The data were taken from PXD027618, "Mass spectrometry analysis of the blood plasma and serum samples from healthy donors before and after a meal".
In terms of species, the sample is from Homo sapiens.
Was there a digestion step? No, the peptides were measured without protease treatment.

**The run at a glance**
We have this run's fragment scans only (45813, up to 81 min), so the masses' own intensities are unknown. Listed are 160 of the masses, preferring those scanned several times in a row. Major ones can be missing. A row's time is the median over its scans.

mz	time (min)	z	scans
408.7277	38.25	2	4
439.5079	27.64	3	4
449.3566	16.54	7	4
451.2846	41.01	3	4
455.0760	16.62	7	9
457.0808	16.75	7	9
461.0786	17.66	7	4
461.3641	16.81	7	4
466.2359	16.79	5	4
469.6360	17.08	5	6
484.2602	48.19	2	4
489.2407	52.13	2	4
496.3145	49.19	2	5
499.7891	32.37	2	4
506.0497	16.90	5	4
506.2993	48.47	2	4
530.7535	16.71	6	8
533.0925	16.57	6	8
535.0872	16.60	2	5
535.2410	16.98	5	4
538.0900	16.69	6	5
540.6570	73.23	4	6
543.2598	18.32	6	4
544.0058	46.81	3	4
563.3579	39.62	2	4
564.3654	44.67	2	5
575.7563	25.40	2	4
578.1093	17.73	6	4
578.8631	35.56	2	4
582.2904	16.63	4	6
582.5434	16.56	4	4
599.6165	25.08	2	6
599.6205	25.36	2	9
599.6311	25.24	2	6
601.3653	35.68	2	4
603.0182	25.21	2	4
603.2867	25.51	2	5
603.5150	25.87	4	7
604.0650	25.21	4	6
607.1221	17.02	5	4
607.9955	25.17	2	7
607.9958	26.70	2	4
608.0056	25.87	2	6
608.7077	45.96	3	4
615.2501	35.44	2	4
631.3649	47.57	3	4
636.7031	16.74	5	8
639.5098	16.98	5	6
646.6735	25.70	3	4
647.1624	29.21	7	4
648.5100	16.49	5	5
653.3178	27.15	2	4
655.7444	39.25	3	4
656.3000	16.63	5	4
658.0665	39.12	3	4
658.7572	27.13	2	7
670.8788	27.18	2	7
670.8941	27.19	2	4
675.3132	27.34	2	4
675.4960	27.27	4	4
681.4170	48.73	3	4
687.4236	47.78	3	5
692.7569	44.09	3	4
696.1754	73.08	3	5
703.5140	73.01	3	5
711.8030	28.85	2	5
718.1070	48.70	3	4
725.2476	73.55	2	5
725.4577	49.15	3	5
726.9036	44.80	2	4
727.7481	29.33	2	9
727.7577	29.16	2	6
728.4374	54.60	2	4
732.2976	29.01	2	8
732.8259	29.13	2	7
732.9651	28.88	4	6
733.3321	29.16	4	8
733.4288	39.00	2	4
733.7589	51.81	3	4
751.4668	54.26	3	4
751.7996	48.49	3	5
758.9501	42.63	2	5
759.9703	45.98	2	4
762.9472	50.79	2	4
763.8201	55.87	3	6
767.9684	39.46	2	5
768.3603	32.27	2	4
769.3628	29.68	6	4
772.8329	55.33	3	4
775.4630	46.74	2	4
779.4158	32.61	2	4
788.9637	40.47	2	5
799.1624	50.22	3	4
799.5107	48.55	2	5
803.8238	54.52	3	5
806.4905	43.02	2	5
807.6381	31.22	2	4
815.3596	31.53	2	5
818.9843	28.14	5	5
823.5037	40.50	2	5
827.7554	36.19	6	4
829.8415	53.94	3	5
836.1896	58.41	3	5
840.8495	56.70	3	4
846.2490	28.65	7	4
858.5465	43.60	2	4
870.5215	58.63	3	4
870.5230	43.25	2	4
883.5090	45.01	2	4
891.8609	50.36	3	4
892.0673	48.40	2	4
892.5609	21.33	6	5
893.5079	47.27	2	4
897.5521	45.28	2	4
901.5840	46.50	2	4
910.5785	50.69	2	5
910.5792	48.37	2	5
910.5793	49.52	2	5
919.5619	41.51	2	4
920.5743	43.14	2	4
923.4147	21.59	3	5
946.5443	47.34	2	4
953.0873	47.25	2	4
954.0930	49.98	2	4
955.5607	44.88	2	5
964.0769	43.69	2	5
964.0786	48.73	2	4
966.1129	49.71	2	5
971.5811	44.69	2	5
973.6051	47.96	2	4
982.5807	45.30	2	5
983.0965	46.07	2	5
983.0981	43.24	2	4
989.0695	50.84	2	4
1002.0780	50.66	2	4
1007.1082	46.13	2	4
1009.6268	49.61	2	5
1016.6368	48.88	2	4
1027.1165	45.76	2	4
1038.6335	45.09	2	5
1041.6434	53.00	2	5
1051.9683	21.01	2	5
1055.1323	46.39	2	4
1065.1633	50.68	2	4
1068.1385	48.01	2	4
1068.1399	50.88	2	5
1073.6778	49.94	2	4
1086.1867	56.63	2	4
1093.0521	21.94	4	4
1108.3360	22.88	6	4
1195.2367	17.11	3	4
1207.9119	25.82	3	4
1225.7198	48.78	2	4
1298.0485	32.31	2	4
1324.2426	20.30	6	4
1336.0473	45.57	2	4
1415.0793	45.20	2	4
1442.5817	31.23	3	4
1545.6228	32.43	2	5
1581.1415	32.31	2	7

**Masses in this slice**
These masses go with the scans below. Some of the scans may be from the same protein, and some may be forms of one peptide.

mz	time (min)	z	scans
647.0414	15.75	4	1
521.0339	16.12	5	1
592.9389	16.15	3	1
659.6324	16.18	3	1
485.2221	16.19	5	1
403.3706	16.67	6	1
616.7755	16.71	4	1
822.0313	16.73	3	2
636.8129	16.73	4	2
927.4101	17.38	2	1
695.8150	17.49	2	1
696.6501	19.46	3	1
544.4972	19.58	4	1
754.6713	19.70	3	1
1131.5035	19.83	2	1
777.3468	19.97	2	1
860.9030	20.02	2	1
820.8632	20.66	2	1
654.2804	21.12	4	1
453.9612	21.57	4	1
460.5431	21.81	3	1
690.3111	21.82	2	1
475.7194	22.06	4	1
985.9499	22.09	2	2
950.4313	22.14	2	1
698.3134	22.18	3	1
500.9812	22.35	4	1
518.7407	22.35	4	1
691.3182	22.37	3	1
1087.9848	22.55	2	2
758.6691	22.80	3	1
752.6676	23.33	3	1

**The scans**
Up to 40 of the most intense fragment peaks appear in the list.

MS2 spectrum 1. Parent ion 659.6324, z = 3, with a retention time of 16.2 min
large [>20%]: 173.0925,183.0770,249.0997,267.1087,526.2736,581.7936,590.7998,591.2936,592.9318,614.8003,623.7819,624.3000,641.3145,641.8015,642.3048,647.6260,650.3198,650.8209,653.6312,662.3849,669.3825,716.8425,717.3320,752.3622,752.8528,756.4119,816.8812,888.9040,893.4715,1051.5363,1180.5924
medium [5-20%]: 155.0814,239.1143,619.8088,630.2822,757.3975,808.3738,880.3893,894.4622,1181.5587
Rank 1: EAGSEADHEGTHSTKRGHA, secure
Fragment assignments:
- 173.0925: a2
- 183.0770: b2-H2O
- 239.1143: int. TH
- 249.0997: int. HE-H2O
- 267.1087: int. HE
- 526.2736: y10++
- 581.7936: y11-H2O++
- 590.7998: y11++
- 591.2936: y11++ isotope
- 650.3198: y12-H2O++
- 650.8209: y12-NH3++
- 653.6312: precursor-H2O+++
- 669.3825: y6
- 716.8425: y13++
- 717.3320: y13++ isotope
- 752.3622: y14++
- 752.8528: y14++ isotope
- 756.4119: y7
- 808.3738: y15-NH3++
- 816.8812: y15++
- 880.3893: y17-NH3++
- 888.9040: y17++
- 893.4715: y8
- 894.4622: y8 isotope
- 1051.5363: y10
- 1180.5924: y11

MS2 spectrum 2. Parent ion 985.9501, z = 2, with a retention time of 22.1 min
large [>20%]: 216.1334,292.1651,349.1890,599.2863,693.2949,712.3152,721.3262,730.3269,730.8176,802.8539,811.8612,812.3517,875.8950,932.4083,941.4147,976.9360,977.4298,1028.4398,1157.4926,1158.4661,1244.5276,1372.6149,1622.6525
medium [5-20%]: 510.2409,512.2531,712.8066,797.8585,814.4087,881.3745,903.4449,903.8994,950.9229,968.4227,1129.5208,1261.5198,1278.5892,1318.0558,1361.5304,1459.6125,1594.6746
Rank 1: SYNRGDSTFESKSYKMA, secure
Fragment assignments:
- 216.1334: int. SK
- 292.1651: int. YK
- 349.1890: y3
- 510.2409: int. SYKM
- 512.2531: y4
- 599.2863: y5
- 693.2949: b6
- 721.3262: b13-H2O++
- 730.3269: b13++
- 730.8176: b13++ isotope
- 802.8539: b14-H2O++
- 811.8612: b14++
- 812.3517: b14++ isotope
- 814.4087: y7
- 875.8950: b15++
- 881.3745: b8
- 932.4083: b16-H2O++
- 941.4147: b16++
- 976.9360: precursor-H2O++
- 977.4298: precursor-NH3++
- 1028.4398: b9
- 1157.4926: b10
- 1244.5276: b11
- 1278.5892: y11
- 1372.6149: b12
- 1459.6125: b13

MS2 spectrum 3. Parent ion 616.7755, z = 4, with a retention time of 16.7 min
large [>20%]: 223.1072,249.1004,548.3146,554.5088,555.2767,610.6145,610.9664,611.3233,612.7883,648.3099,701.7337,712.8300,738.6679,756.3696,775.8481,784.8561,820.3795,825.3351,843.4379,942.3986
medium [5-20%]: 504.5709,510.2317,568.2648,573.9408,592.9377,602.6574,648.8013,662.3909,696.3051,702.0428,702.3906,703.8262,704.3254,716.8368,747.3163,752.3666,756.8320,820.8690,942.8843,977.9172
Rank 1: SYKMADEAGSEADHEGTHSTKRG, secure
Fragment assignments:
- 223.1072: a2
- 504.5709: y14+++
- 510.2317: b4
- 548.3146: y5
- 555.2767: y10++
- 612.7883: y11++
- 648.3099: y12++
- 648.8013: y12++ isotope
- 696.3051: b6
- 703.8262: y13-H2O++
- 704.3254: y13-NH3++
- 712.8300: y13++
- 738.6679: y21+++
- 775.8481: y15-H2O++
- 784.8561: y15++
- 820.3795: y16++
- 820.8690: y16++ isotope
- 825.3351: b7
- 843.4379: y8
- 942.3986: y18++
- 942.8843: y18++ isotope
- 977.9172: y19++

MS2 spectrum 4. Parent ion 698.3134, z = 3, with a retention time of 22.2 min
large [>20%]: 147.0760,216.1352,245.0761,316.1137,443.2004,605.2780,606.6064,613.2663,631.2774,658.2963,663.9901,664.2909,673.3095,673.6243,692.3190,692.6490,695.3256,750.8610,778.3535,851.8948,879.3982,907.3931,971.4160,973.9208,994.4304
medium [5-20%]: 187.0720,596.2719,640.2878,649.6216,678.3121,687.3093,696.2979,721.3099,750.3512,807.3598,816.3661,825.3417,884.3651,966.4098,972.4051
Rank 1: NRGDSTFESKSYKMADEAG, secure
Fragment assignments:
- 147.0760: y2
- 187.0720: int. AD
- 216.1352: int. SK
- 245.0761: int. DE
- 316.1137: int. ADE
- 443.2004: b4
- 596.2719: b11-H2O++
- 605.2780: b11++
- 613.2663: b6-H2O
- 631.2774: b6
- 658.2963: y12++
- 678.3121: b12-NH3++
- 692.3190: precursor-H2O+++
- 692.6490: precursor-NH3+++
- 721.3099: y7
- 750.3512: a7
- 750.8610: b13++
- 778.3535: b7
- 807.3598: b14-H2O++
- 816.3661: b14++
- 851.8948: b15++
- 879.3982: a8
- 884.3651: y8
- 907.3931: b8
- 971.4160: y9
- 972.4051: y9 isotope
- 973.9208: b17++
- 994.4304: b9

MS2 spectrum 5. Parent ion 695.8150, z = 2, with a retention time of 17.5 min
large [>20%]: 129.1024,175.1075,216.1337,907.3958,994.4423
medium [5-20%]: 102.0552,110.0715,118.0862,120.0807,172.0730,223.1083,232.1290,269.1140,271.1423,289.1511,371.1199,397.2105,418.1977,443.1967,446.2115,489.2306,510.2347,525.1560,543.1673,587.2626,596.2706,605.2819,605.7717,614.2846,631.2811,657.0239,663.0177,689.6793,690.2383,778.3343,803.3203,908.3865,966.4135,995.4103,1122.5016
Compared with scan 4, this peptide measures about 702.30 Da lighter. The peaks in common include that scan's b4, b6, b8, b9 and b11++. Moved by the same mass: scan 4's y9 to 269.1140 (y2 here).
Rank 1: NRGDSTFESKSY, secure
Fragment assignments:
- 102.0552: imm E
- 120.0807: imm F
- 269.1140: y2
- 271.1423: b2
- 397.2105: y3
- 443.1967: b4
- 596.2706: y5-NH3
- 605.2819: b11++
- 631.2811: b6
- 778.3343: b7
- 907.3958: b8
- 908.3865: b8 isotope
- 994.4423: b9
- 1122.5016: b10

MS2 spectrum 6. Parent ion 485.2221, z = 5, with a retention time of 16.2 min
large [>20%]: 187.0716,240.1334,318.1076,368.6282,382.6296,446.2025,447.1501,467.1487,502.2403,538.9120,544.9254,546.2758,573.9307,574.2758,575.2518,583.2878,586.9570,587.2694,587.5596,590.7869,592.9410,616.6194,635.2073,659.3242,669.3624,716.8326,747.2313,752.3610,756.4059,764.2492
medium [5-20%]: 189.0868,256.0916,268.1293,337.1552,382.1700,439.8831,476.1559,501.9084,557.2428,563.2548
Compared with scan 1, this peptide measures about 445.20 Da heavier. Shared peaks include scan 1's y7, y11++, y13++ and y14++.
Rank 1: KMADEAGSEADHEGTHSTKRGHA, secure
Fragment assignments:
- 187.0716: int. AD
- 189.0868: int. ST
- 318.1076: int. MAD
- 439.8831: y12+++
- 446.2025: b4
- 447.1501: int. MADE
- 501.9084: y14+++
- 502.2403: y14+++ isotope
- 544.9254: y15+++
- 557.2428: b5-H2O
- 573.9307: y16+++
- 575.2518: b5
- 590.7869: y11++
- 592.9410: y17+++
- 616.6194: y18+++
- 659.3242: y12++
- 669.3624: y6
- 716.8326: y13++
- 752.3610: y14++
- 756.4059: y7

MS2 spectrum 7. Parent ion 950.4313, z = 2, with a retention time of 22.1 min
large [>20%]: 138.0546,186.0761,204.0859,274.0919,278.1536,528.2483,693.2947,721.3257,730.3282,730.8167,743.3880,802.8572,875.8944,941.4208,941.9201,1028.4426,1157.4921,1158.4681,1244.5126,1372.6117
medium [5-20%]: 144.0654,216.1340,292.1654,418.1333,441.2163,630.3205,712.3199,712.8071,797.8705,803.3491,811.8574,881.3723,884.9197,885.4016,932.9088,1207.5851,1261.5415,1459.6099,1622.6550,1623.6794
Against scan 2, this peptide measures about 71.04 Da lighter. The peaks in common include scan 2's b8, b9, b10, b11, b12, b13++, b14++ and b15++. Shifted by that mass: that scan's y3 to 278.1536 (y2 here), y4 to 441.2163 (y3 here), y5 to 528.2483 (y4 here), y7 to 743.3880 (y6 here).
Rank 1: SYNRGDSTFESKSYKM, secure
Fragment assignments:
- 216.1340: int. SK
- 278.1536: y2
- 292.1654: int. YK
- 441.2163: y3
- 528.2483: y4
- 693.2947: b6
- 721.3257: b13-H2O++
- 730.3282: b13++
- 743.3880: y6
- 802.8572: b14-H2O++
- 803.3491: b14-NH3++
- 811.8574: b14++
- 875.8944: b15++
- 881.3723: b8
- 941.4208: precursor-H2O++
- 941.9201: precursor-NH3++
- 1028.4426: b9
- 1157.4921: b10
- 1207.5851: y10
- 1244.5126: b11
- 1372.6117: b12

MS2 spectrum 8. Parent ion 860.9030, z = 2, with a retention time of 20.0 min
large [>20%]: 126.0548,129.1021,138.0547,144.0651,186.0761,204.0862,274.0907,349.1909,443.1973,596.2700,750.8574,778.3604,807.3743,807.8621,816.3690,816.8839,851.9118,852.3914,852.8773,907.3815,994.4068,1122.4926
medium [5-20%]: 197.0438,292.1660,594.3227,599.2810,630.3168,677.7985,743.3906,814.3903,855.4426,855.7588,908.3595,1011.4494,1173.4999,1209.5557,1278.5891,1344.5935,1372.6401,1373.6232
Relative to scan 2, this peptide measures about 250.09 Da lighter. Shared peaks include that scan's y3, y5, y7 and y11. Moved by the same mass, divided by the ion's charge: scan 2's b6 to 443.1973 (b4 here), b9 to 778.3604 (b7 here), b10 to 907.3815 (b8 here), b15++ to 750.8574 (b13++ here), b16++ to 816.3690 (b14++ here).
Rank 1: NRGDSTFESKSYKMA, secure
Fragment assignments:
- 292.1660: int. YK
- 349.1909: y3
- 443.1973: b4
- 596.2700: y10++
- 599.2810: y5
- 677.7985: b12-H2O++
- 750.8574: b13++
- 778.3604: b7
- 807.3743: b14-H2O++
- 807.8621: b14-NH3++
- 814.3903: y7
- 816.3690: b14++
- 816.8839: b14++ isotope
- 851.9118: precursor-H2O++
- 852.3914: precursor-NH3++
- 907.3815: b8
- 994.4068: b9
- 1122.4926: b10
- 1209.5557: b11
- 1278.5891: y11
- 1344.5935: a12
- 1372.6401: b12
- 1373.6232: b12 isotope

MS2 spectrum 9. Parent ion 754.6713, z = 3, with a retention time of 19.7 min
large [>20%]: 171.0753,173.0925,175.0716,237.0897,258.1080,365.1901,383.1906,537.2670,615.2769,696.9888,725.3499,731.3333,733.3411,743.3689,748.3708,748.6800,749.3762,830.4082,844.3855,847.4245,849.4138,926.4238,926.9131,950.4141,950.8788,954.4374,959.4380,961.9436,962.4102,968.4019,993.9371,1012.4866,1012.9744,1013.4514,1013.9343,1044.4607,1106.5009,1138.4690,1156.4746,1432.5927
Rank 1: SSTSYNRGDSTFESKSYKM(ox)A, secure
Fragment assignments:
- 173.0925: y2-CH4SO
- 175.0716: b2
- 237.0897: y2
- 258.1080: b3-H2O
- 365.1901: y3
- 615.2769: y5
- 725.3499: y6-H2O
- 733.3411: precursor-CH4SO+++
- 743.3689: y6
- 748.6800: precursor-H2O+++
- 830.4082: y7
- 950.4141: y16++
- 959.4380: y8
- 961.9436: y17-CH4SO++
- 968.4019: b9
- 993.9371: y17++
- 1013.4514: b18++
- 1044.4607: y18++
- 1106.5009: y9
- 1138.4690: b11-H2O
- 1156.4746: b11
- 1432.5927: b13

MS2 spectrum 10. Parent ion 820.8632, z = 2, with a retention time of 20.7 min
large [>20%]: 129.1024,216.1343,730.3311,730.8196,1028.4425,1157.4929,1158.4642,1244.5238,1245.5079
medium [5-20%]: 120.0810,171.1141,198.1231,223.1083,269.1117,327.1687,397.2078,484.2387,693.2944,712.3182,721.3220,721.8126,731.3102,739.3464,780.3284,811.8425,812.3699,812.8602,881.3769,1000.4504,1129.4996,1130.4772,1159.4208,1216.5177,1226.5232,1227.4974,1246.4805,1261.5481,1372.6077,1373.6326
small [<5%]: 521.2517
Compared with scan 5, this peptide measures about 250.10 Da heavier. Shared peaks include that scan's y2 and y3. Moved by the same mass: scan 5's b2 to 521.2517 (b4 here), b4 to 693.2944 (b6 here), b6 to 881.3769 (b8 here), b7 to 1028.4425 (b9 here), b8 to 1157.4929 (b10 here).
Rank 1: SYNRGDSTFESKSY, secure
Fragment assignments:
- 120.0810: imm F
- 198.1231: int. SK-H2O
- 216.1343: int. SK
- 223.1083: a2
- 269.1117: y2
- 397.2078: y3
- 484.2387: y4
- 521.2517: b4
- 693.2944: b6
- 721.3220: b13-H2O++
- 721.8126: b13-NH3++
- 730.3311: b13++
- 780.3284: b7
- 811.8425: precursor-H2O++
- 812.3699: precursor-NH3++
- 812.8602: precursor-NH3++ isotope
- 881.3769: b8
- 1000.4504: a9
- 1028.4425: b9
- 1129.4996: a10
- 1157.4929: b10
- 1216.5177: a11
- 1226.5232: b11-H2O
- 1227.4974: b11-NH3
- 1244.5238: b11
- 1245.5079: b11 isotope
- 1372.6077: b12
- 1373.6326: b12 isotope

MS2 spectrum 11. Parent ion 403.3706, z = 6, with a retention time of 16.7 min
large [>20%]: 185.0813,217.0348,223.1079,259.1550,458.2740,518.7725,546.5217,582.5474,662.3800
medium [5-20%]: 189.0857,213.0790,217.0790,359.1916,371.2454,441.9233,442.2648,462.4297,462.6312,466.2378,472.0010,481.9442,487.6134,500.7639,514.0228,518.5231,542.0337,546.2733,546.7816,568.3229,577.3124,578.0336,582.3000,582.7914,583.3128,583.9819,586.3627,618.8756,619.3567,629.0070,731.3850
Rank 1: AGSEADHEGTHSTKRGHAKSRPV, probable
Fragment assignments:
- 371.2454: y3
- 441.9233: y12+++
- 442.2648: y12+++ isotope
- 458.2740: y4
- 487.6134: y13+++
- 568.3229: y10++
- 583.3128: y16+++
- 586.3627: y5
- 618.8756: y11++
- 629.0070: y17+++
- 662.3800: y12++

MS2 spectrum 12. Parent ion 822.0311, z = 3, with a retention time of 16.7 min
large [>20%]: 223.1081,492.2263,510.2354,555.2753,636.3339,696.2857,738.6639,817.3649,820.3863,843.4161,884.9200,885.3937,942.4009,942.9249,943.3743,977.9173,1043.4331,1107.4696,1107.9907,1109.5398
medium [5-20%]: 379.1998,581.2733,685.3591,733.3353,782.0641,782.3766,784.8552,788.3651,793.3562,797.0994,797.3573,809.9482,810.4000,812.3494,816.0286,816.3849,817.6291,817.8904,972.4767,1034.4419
The same neutral mass as scan 3, at another charge and at about the same time. Shared peaks include scan 3's b4, y10++, y15++, y16++, y18++, y19++ and y21+++.
Rank 1: SYKMADEAGSEADHEGTHSTKRG, secure
Fragment assignments:
- 223.1081: a2
- 379.1998: b3
- 492.2263: b4-H2O
- 510.2354: b4
- 555.2753: y10++
- 581.2733: b5
- 685.3591: y6
- 696.2857: b6
- 738.6639: y21+++
- 784.8552: y15++
- 816.0286: precursor-H2O+++
- 820.3863: y16++
- 843.4161: y8
- 884.9200: y17++
- 942.4009: y18++
- 972.4767: y9
- 977.9173: y19++
- 1034.4419: y20-H2O++
- 1043.4331: y20++
- 1107.4696: y21++
- 1107.9907: b21-H2O++
- 1109.5398: y10

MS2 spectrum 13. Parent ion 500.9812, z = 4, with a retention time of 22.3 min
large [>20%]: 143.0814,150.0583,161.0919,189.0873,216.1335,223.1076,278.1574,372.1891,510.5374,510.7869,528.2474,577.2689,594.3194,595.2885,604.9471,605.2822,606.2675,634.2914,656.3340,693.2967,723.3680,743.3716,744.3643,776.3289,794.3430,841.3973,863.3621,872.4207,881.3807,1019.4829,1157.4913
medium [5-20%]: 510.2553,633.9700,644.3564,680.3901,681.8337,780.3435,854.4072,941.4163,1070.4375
Relative to scan 7, the neutral mass is about 101.05 Da heavier. Shared peaks include that scan's y2, y4 and y6. Moved by the same mass: that scan's b6 to 794.3430 (b7 here).
Rank 1: TSYNRGDSTFESKSYKM, secure
Fragment assignments:
- 150.0583: y1
- 161.0919: a2
- 189.0873: b2
- 216.1335: int. SK
- 278.1574: y2
- 372.1891: y6++
- 510.2553: y8++
- 528.2474: y4
- 595.2885: y10-H2O++
- 604.9471: y15+++
- 605.2822: b5-NH3
- 633.9700: y16+++
- 656.3340: y5
- 743.3716: y6
- 744.3643: y6 isotope
- 776.3289: b7-H2O
- 794.3430: b7
- 854.4072: y7-H2O
- 863.3621: b8-H2O
- 872.4207: y7
- 881.3807: b8
- 941.4163: y16-H2O++
- 1019.4829: y8

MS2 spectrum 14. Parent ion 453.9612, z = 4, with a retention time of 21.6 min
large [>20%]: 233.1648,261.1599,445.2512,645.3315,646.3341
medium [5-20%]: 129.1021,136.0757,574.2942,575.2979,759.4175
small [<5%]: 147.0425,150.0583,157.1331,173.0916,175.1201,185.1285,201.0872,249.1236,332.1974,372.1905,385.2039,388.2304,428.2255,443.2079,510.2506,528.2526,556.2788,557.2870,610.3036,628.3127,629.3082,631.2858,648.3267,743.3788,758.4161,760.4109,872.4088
Compared with scan 13, this peptide measures about 188.08 Da lighter. Recurring here: scan 13's y1, y4, y6, y6++, y7 and y8++.
Rank 1: YNRGDSTFESKSYKM, probable
Fragment assignments:
- 136.0757: imm Y
- 150.0583: y1
- 372.1905: y6++
- 510.2506: y8++
- 528.2526: y4
- 743.3788: y6
- 872.4088: y7

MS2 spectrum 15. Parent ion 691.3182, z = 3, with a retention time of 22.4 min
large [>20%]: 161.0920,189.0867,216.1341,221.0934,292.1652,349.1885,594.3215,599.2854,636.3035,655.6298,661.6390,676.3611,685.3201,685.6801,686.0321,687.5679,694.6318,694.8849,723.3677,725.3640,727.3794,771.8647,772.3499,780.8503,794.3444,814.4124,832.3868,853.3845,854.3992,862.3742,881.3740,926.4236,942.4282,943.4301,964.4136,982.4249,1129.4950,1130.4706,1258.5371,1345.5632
Relative to scan 13, this peptide measures about 71.04 Da heavier. Shared peaks include that scan's b2, b7 and b8. Shifted by that mass: that scan's y1 to 221.0934 (y2 here), y2 to 349.1885 (y3 here), y4 to 599.2854 (y5 here), y5 to 727.3794 (y6 here), y6 to 814.4124 (y7 here).
Rank 1: TSYNRGDSTFESKSYKMA, secure
Fragment assignments:
- 161.0920: a2
- 189.0867: b2
- 216.1341: int. SK
- 221.0934: y2
- 292.1652: int. YK
- 349.1885: y3
- 599.2854: y5
- 685.3201: precursor-H2O+++
- 727.3794: y6
- 772.3499: b14-NH3++
- 780.8503: b14++
- 794.3444: b7
- 814.4124: y7
- 853.3845: b15-H2O++
- 862.3742: b15++
- 881.3740: b8
- 926.4236: b16++
- 942.4282: y16++
- 964.4136: b9-H2O
- 982.4249: b9
- 1129.4950: b10
- 1258.5371: b11
- 1345.5632: b12

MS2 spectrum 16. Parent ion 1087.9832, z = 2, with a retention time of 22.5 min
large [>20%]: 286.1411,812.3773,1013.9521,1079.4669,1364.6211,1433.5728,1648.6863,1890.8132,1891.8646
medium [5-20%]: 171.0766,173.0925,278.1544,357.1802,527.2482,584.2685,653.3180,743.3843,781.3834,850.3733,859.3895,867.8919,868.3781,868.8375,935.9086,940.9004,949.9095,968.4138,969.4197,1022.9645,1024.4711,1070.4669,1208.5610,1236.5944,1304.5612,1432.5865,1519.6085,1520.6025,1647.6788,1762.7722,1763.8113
Against scan 13, the neutral mass is about 174.06 Da heavier. Shared peaks include that scan's y2 and y6. Shifted by that mass: that scan's b7 to 968.4138 (b9 here).
Rank 1: SSTSYNRGDSTFESKSYKM, probable
Fragment assignments:
- 278.1544: y2
- 743.3843: y6
- 859.3895: b16-NH3++
- 867.8919: b16++
- 940.9004: b17-NH3++
- 968.4138: b9
- 969.4197: b9 isotope
- 1079.4669: precursor-NH3++
- 1304.5612: y11-H2O
- 1432.5865: b13
- 1519.6085: b14
- 1520.6025: b14 isotope
- 1647.6788: b15

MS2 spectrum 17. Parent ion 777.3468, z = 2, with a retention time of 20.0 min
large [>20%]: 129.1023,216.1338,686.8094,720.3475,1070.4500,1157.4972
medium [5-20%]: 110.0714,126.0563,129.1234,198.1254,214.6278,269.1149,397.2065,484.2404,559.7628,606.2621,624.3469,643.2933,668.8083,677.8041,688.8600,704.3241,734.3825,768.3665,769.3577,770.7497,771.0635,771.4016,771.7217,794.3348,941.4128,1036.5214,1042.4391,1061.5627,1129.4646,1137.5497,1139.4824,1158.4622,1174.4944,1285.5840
Compared with scan 10, the neutral mass is about 87.03 Da lighter. Recurring here: that scan's y2, y3 and y4. Moved by the same mass: that scan's b6 to 606.2621 (b5 here), b8 to 794.3348 (b7 here), b9 to 941.4128 (b8 here), b10 to 1070.4500 (b9 here), b11 to 1157.4972 (b10 here).
Rank 1: YNRGDSTFESKSY, secure
Fragment assignments:
- 198.1254: int. SK-H2O
- 216.1338: int. SK
- 269.1149: y2
- 397.2065: y3
- 484.2404: y4
- 606.2621: b5
- 643.2933: b11++
- 677.8041: b12-H2O++
- 686.8094: b12++
- 794.3348: b7
- 941.4128: b8
- 1070.4500: b9
- 1139.4824: b10-H2O
- 1157.4972: b10
- 1285.5840: b11

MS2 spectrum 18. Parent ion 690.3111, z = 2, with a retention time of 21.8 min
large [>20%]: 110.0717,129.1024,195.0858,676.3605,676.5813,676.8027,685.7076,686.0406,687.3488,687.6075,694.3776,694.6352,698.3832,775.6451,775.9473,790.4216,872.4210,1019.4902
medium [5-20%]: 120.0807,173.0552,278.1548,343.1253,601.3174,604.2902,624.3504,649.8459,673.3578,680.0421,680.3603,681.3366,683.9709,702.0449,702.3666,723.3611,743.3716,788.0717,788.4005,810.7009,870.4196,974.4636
Compared with scan 7, this peptide measures about 520.24 Da lighter. The peaks in common include that scan's y2 and y6. Moved by the same mass: scan 7's b6 to 173.0552 (b2 here).
Rank 1: GDSTFESKSYKM, probable
Fragment assignments:
- 120.0807: imm F
- 173.0552: b2
- 278.1548: y2
- 343.1253: b4-H2O
- 604.2902: y10++
- 743.3716: y6
- 872.4210: y7
- 1019.4902: y8

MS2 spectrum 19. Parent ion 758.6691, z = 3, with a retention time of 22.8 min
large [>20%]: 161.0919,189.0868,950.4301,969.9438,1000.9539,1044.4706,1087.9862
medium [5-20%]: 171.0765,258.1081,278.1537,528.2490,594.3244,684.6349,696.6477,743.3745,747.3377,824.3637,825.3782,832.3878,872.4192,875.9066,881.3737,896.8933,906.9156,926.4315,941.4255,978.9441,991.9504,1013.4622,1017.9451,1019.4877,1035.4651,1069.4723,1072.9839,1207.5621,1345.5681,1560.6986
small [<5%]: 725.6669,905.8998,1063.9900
Rank 1: STSYNRGDSTFESKSYKMAD, probable
Fragment assignments:
- 161.0919: a2
- 171.0765: b2-H2O
- 189.0868: b2
- 258.1081: b3-H2O
- 824.3637: b15++
- 825.3782: y7-NH3
- 881.3737: b8
- 896.8933: b16-H2O++
- 905.8998: b16++
- 969.9438: b17++
- 1035.4651: b18++
- 1345.5681: b12
- 1560.6986: b14

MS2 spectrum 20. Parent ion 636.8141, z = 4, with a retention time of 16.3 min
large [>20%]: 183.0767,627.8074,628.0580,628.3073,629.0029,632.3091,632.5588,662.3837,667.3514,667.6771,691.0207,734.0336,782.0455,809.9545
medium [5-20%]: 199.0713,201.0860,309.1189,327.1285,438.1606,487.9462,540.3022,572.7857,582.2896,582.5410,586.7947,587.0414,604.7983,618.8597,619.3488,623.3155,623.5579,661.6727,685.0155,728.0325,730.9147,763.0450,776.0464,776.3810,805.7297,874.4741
Rank 1: EAGSEADHEGTHSTKRGHAKSRPV, secure
Fragment assignments:
- 183.0767: b2-H2O
- 201.0860: b2
- 327.1285: b4-H2O
- 540.3022: y15+++
- 586.7947: y22++++
- 587.0414: y22++++ isotope
- 618.8597: y11++
- 629.0029: y17+++
- 632.3091: precursor-H2O++++
- 632.5588: precursor-NH3++++
- 662.3837: y12++
- 667.3514: y18+++
- 667.6771: y18+++ isotope
- 691.0207: y19+++
- 730.9147: y13++
- 734.0336: y20+++
- 763.0450: y21+++
- 782.0455: y22+++
- 805.7297: y23+++
- 809.9545: y15++
- 874.4741: y16++

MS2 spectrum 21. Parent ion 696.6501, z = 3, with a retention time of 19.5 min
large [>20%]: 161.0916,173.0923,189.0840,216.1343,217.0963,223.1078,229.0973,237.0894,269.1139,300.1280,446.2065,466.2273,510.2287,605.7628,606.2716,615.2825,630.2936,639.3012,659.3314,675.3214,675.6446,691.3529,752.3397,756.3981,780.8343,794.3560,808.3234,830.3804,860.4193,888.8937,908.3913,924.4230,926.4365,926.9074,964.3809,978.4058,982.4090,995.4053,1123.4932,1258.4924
Compared with scan 15, this peptide measures about 16.00 Da heavier. Shared peaks include scan 15's b2, b7, b9, b14++ and b16++. Moved by the same mass: scan 15's y2 to 237.0894, y5 to 615.2825.
Rank 1: TSYNRGDSTFESKSYKM(ox)A, probable
Fragment assignments:
- 161.0916: a2
- 173.0923: y2-CH4SO
- 189.0840: b2
- 237.0894: y2
- 466.2273: int. SKSY
- 510.2287: y4-H2O
- 615.2825: y5
- 639.3012: y11-NH3++
- 780.8343: b14++
- 794.3560: b7
- 830.3804: y7
- 860.4193: y15-NH3++
- 926.4365: b16++
- 964.3809: b9-H2O
- 982.4090: b9
- 1258.4924: b11

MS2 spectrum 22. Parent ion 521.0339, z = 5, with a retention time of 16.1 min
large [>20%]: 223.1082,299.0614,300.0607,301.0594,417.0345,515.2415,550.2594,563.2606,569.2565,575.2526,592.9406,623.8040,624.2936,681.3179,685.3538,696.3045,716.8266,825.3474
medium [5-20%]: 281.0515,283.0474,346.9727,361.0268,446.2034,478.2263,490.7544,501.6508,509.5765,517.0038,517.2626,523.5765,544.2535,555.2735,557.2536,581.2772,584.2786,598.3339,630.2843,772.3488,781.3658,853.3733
Against scan 3, this peptide measures about 137.06 Da heavier. Recurring here: that scan's b6 and b7. Shifted by that mass, divided by the ion's charge: scan 3's y10++ to 623.8040 (y11++ here), y11++ to 681.3179 (y12++ here), y12++ to 716.8266 (y13++ here), y13++ to 781.3658 (y14++ here), y14+++ to 550.2594 (y15+++ here).
Rank 1: SYKMADEAGSEADHEGTHSTKRGH, secure
Fragment assignments:
- 223.1082: a2
- 446.2034: int. KMAD
- 478.2263: y13+++
- 490.7544: y9++
- 550.2594: y15+++
- 555.2735: y10++
- 563.2606: b5-H2O
- 569.2565: y16+++
- 581.2772: b5
- 592.9406: y17+++
- 598.3339: y5
- 623.8040: y11++
- 681.3179: y12++
- 685.3538: y6
- 696.3045: b6
- 716.8266: y13++
- 772.3488: y14-H2O++
- 781.3658: y14++
- 825.3474: b7
- 853.3733: y16++

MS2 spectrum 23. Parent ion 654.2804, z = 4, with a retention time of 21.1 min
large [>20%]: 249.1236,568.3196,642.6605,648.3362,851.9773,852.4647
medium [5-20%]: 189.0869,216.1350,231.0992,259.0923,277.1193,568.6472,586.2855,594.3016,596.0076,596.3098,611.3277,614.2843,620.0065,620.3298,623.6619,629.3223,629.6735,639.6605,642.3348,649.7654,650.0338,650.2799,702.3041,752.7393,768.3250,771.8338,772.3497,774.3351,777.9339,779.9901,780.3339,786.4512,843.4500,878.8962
Rank 1: FESKSYKMADEAGSEADHEGTHST, uncertain
Fragment assignments:
- 189.0869: y2-H2O
- 249.1236: a2
- 277.1193: b2
- 649.7654: y13++
- 650.0338: precursor-NH3++++
- 650.2799: b11-NH3++
- 768.3250: y7
- 779.9901: y22+++
- 780.3339: y22+++ isotope

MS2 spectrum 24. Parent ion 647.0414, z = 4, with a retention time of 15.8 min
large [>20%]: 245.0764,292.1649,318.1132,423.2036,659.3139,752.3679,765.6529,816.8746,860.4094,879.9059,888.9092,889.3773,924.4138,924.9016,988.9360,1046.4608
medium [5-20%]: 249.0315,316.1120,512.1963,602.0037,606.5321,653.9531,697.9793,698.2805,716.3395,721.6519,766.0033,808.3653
Compared with scan 1, this peptide measures about 608.26 Da heavier. Shared peaks include scan 1's y14++, y15++ and y17++.
Rank 1: YKMADEAGSEADHEGTHSTKRGHA, probable
Fragment assignments:
- 245.0764: int. DE
- 292.1649: b2
- 316.1120: int. ADE
- 318.1132: int. MAD
- 423.2036: b3
- 512.1963: b14+++
- 659.3139: y12++
- 697.9793: y20+++
- 721.6519: y21+++
- 752.3679: y14++
- 808.3653: y15-NH3++
- 816.8746: y15++
- 860.4094: y16++
- 879.9059: y17-H2O++
- 888.9092: y17++
- 924.4138: y18++
- 924.9016: y18++ isotope
- 988.9360: y19++
- 1046.4608: y20++

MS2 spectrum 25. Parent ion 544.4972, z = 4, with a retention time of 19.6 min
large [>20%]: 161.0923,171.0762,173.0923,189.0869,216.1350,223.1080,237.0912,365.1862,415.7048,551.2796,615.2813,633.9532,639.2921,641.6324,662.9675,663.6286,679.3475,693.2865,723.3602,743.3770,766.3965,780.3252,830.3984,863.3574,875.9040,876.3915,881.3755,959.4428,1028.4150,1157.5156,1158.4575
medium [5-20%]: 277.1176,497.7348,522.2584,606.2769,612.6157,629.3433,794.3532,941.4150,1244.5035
Relative to scan 21, this peptide measures about 87.03 Da heavier. Recurring here: scan 21's y2 and y5. Moved by the same mass: scan 21's b7 to 881.3755 (b8 here).
Rank 1: STSYNRGDSTFESKSYKM(ox)A, secure
Fragment assignments:
- 161.0923: a2
- 171.0762: b2-H2O
- 173.0923: y2-CH4SO
- 189.0869: b2
- 216.1350: int. SK
- 237.0912: y2
- 277.1176: int. FE
- 365.1862: y3
- 415.7048: y7++
- 551.2796: y5-CH4SO
- 615.2813: y5
- 633.9532: y16+++
- 639.2921: y11-NH3++
- 662.9675: y17+++
- 743.3770: y6
- 863.3574: b8-H2O
- 881.3755: b8
- 959.4428: y8

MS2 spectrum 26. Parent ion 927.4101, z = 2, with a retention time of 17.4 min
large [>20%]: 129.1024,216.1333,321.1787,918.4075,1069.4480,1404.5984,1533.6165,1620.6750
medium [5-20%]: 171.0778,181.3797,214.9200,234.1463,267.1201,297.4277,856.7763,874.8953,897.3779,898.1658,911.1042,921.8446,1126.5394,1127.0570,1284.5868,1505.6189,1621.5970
Rank 1: TSSTSYNRGDSTFESKS, probable
Fragment assignments:
- 171.0778: b2-H2O
- 216.1333: y2-H2O
- 234.1463: y2
- 321.1787: y3
- 874.8953: b16++
- 897.3779: b8
- 918.4075: precursor-H2O++
- 1069.4480: b10
- 1404.5984: b13
- 1533.6165: b14
- 1620.6750: b15

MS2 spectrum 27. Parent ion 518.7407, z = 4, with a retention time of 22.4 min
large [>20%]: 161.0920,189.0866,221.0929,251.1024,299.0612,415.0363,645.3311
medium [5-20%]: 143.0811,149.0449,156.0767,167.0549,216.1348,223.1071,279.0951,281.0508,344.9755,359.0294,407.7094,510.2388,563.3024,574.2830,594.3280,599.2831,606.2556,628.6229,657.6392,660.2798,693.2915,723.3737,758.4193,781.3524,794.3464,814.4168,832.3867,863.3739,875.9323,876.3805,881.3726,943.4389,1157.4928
The same neutral mass as scan 15, in a different charge state and at about the same time. Shared peaks include scan 15's b2, b7, b8, y2, y5 and y7.
Rank 1: TSYNRGDSTFESKSYKMA, secure
Fragment assignments:
- 161.0920: a2
- 189.0866: b2
- 221.0929: y2
- 407.7094: y7++
- 510.2388: int. SYKM
- 574.2830: y15+++
- 599.2831: y5
- 628.6229: y16+++
- 657.6392: y17+++
- 794.3464: b7
- 814.4168: y7
- 863.3739: b8-H2O
- 881.3726: b8
- 943.4389: y8

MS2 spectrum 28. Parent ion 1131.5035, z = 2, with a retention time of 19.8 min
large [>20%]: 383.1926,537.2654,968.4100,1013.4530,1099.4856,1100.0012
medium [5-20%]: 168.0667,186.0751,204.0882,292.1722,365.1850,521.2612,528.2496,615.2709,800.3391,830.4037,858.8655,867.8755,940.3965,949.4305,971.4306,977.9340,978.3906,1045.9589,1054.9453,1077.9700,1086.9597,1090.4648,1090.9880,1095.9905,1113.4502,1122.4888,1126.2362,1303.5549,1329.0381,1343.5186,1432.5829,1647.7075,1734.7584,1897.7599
Same neutral mass as scan 9, at another charge and at about the same time. Shared peaks include scan 9's b9, b13, b18++, y3, y5 and y7.
Rank 1: SSTSYNRGDSTFESKSYKM(ox)A, probable
Fragment assignments:
- 365.1850: y3
- 528.2496: y4
- 615.2709: y5
- 830.4037: y7
- 858.8655: b16-H2O++
- 867.8755: b16++
- 940.3965: b17-H2O++
- 949.4305: b17++
- 968.4100: b9
- 1013.4530: b18++
- 1077.9700: b19-H2O++
- 1086.9597: b19++
- 1099.4856: precursor-CH4SO++
- 1100.0012: precursor-CH4SO++ isotope
- 1122.4888: precursor-H2O++
- 1303.5549: b12
- 1432.5829: b13
- 1647.7075: b15
- 1734.7584: b16
- 1897.7599: b17

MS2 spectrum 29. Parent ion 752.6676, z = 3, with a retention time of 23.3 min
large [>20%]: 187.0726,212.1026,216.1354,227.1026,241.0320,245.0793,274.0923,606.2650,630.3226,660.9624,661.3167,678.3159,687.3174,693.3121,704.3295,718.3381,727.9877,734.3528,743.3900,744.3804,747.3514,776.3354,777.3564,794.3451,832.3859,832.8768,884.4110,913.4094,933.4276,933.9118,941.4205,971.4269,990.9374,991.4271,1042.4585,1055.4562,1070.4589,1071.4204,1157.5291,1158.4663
Compared with scan 4, this peptide measures about 163.06 Da heavier. Shared peaks include that scan's y9. Shifted by that mass, divided by the ion's charge: that scan's b4 to 606.2650 (b5 here), b6 to 794.3451 (b7 here), b7 to 941.4205 (b8 here), b8 to 1070.4589 (b9 here), b13++ to 832.3859 (b14++ here).
Rank 1: YNRGDSTFESKSYKMADEAG, secure
Fragment assignments:
- 187.0726: int. AD
- 216.1354: int. SK
- 245.0793: int. DE
- 606.2650: b5
- 678.3159: b12-NH3++
- 693.3121: b6
- 776.3354: b7-H2O
- 794.3451: b7
- 832.3859: b14++
- 832.8768: b14++ isotope
- 884.4110: y8
- 913.4094: a8
- 933.4276: b16++
- 941.4205: b8
- 971.4269: y9
- 990.9374: b17++
- 991.4271: b17++ isotope
- 1042.4585: a9
- 1055.4562: b18++
- 1070.4589: b9
- 1157.5291: b10

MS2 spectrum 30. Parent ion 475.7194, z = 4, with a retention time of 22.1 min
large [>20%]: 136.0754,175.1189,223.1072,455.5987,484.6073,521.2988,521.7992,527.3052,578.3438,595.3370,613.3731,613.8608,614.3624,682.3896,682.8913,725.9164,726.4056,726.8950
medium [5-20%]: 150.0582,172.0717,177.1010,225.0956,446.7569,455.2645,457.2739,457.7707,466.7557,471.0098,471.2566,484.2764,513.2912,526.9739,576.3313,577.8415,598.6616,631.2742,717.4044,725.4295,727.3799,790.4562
Rank 1: SYNRGDSTFESKSYKM, uncertain
Fragment assignments:
- 136.0754: imm Y
- 150.0582: y1
- 223.1072: a2

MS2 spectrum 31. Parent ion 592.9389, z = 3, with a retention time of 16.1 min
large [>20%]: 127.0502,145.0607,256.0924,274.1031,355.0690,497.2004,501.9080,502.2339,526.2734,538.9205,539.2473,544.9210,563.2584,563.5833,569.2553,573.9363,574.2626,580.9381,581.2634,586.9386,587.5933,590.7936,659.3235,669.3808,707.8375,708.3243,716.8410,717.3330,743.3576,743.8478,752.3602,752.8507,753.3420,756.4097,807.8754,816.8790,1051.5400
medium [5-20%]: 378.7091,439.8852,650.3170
Against scan 1, the neutral mass is about 200.08 Da lighter. Recurring here: that scan's y6, y7, y10, y10++, y11++, y13++, y14++ and y15++.
Rank 1: GSEADHEGTHSTKRGHA, secure
Fragment assignments:
- 127.0502: b2-H2O
- 145.0607: b2
- 256.0924: b3-H2O
- 274.1031: b3
- 378.7091: y7++
- 501.9080: y14+++
- 502.2339: y14+++ isotope
- 526.2734: y10++
- 544.9210: y15+++
- 573.9363: y16+++
- 574.2626: y16+++ isotope
- 586.9386: precursor-H2O+++
- 590.7936: y11++
- 650.3170: y12-H2O++
- 659.3235: y12++
- 669.3808: y6
- 707.8375: y13-H2O++
- 708.3243: y13-NH3++
- 716.8410: y13++
- 717.3330: y13++ isotope
- 743.3576: y14-H2O++
- 743.8478: y14-NH3++
- 752.3602: y14++
- 752.8507: y14++ isotope
- 753.3420: y14++ 2nd isotope
- 756.4097: y7
- 807.8754: y15-H2O++
- 816.8790: y15++
- 1051.5400: y10

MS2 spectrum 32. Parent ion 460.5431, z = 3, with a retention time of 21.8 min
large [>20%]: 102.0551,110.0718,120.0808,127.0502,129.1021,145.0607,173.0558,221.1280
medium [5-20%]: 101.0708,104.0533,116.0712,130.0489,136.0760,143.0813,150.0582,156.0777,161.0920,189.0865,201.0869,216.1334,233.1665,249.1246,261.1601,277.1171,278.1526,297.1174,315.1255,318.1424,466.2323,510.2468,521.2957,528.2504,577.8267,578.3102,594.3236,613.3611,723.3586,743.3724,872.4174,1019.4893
The same neutral mass as scan 18, at another charge and at about the same time. The peaks in common include that scan's b2, y2, y6, y7 and y8.
Rank 1: GDSTFESKSYKM, secure
Fragment assignments:
- 102.0551: imm E
- 104.0533: imm M
- 120.0808: imm F
- 136.0760: imm Y
- 145.0607: a2
- 150.0582: y1
- 173.0558: b2
- 278.1526: y2
- 466.2323: int. SKSY
- 510.2468: y8++
- 528.2504: y4
- 743.3724: y6
- 872.4174: y7
- 1019.4893: y8

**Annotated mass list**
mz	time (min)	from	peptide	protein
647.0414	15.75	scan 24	YKMADEAGSEADHEGTHSTKRGHA	FGA
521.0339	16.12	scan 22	SYKMADEAGSEADHEGTHSTKRGH	FGA
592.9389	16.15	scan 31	GSEADHEGTHSTKRGHA	FGA
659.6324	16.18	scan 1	EAGSEADHEGTHSTKRGHA	FGA
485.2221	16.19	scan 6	KMADEAGSEADHEGTHSTKRGHA	FGA
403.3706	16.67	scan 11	AGSEADHEGTHSTKRGHAKSRPV	FGA
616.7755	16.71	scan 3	SYKMADEAGSEADHEGTHSTKRG	FGA
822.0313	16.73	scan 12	SYKMADEAGSEADHEGTHSTKRG	FGA
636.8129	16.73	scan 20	EAGSEADHEGTHSTKRGHAKSRPV	FGA
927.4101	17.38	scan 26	TSSTSYNRGDSTFESKS	FGA
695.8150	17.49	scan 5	NRGDSTFESKSY	FGA
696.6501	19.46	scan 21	TSYNRGDSTFESKSYKM(ox)A	FGA
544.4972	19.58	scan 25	STSYNRGDSTFESKSYKM(ox)A	FGA
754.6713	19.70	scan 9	SSTSYNRGDSTFESKSYKM(ox)A	FGA
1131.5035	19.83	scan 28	SSTSYNRGDSTFESKSYKM(ox)A	FGA
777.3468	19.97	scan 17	YNRGDSTFESKSY	FGA
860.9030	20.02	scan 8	NRGDSTFESKSYKMA	FGA
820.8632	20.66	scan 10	SYNRGDSTFESKSY	FGA
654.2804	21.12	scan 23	FESKSYKMADEAGSEADHEGTHST (uncertain)	FGA, if the peptide is right
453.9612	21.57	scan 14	YNRGDSTFESKSYKM	FGA
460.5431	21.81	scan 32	GDSTFESKSYKM	FGA
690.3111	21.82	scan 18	GDSTFESKSYKM	FGA
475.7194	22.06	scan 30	SYNRGDSTFESKSYKM (uncertain)	FGA, if the peptide is right
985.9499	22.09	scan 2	SYNRGDSTFESKSYKMA	FGA
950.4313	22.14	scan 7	SYNRGDSTFESKSYKM	FGA
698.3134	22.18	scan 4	NRGDSTFESKSYKMADEAG	FGA
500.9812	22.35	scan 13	TSYNRGDSTFESKSYKM	FGA
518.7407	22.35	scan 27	TSYNRGDSTFESKSYKMA	FGA
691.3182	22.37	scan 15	TSYNRGDSTFESKSYKMA	FGA
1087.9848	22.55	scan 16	SSTSYNRGDSTFESKSYKM	FGA
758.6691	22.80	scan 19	STSYNRGDSTFESKSYKMAD	FGA
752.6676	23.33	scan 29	YNRGDSTFESKSYKMADEAG	FGA

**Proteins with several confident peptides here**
- Scans 1, 2, 3, 4, 5, 6, 7, 8, 9, 10, 11, 12, 13, 14, 15, 16, 17, 18, 19, 20, 21, 22, 24, 25, 26, 27, 28, 29, 31 and 32: 25 peptides of Fibrinogen alpha chain (FGA, P02671). These scans cover residues 584-629 of its 866 residues. Scans 23 and 30 may belong here too.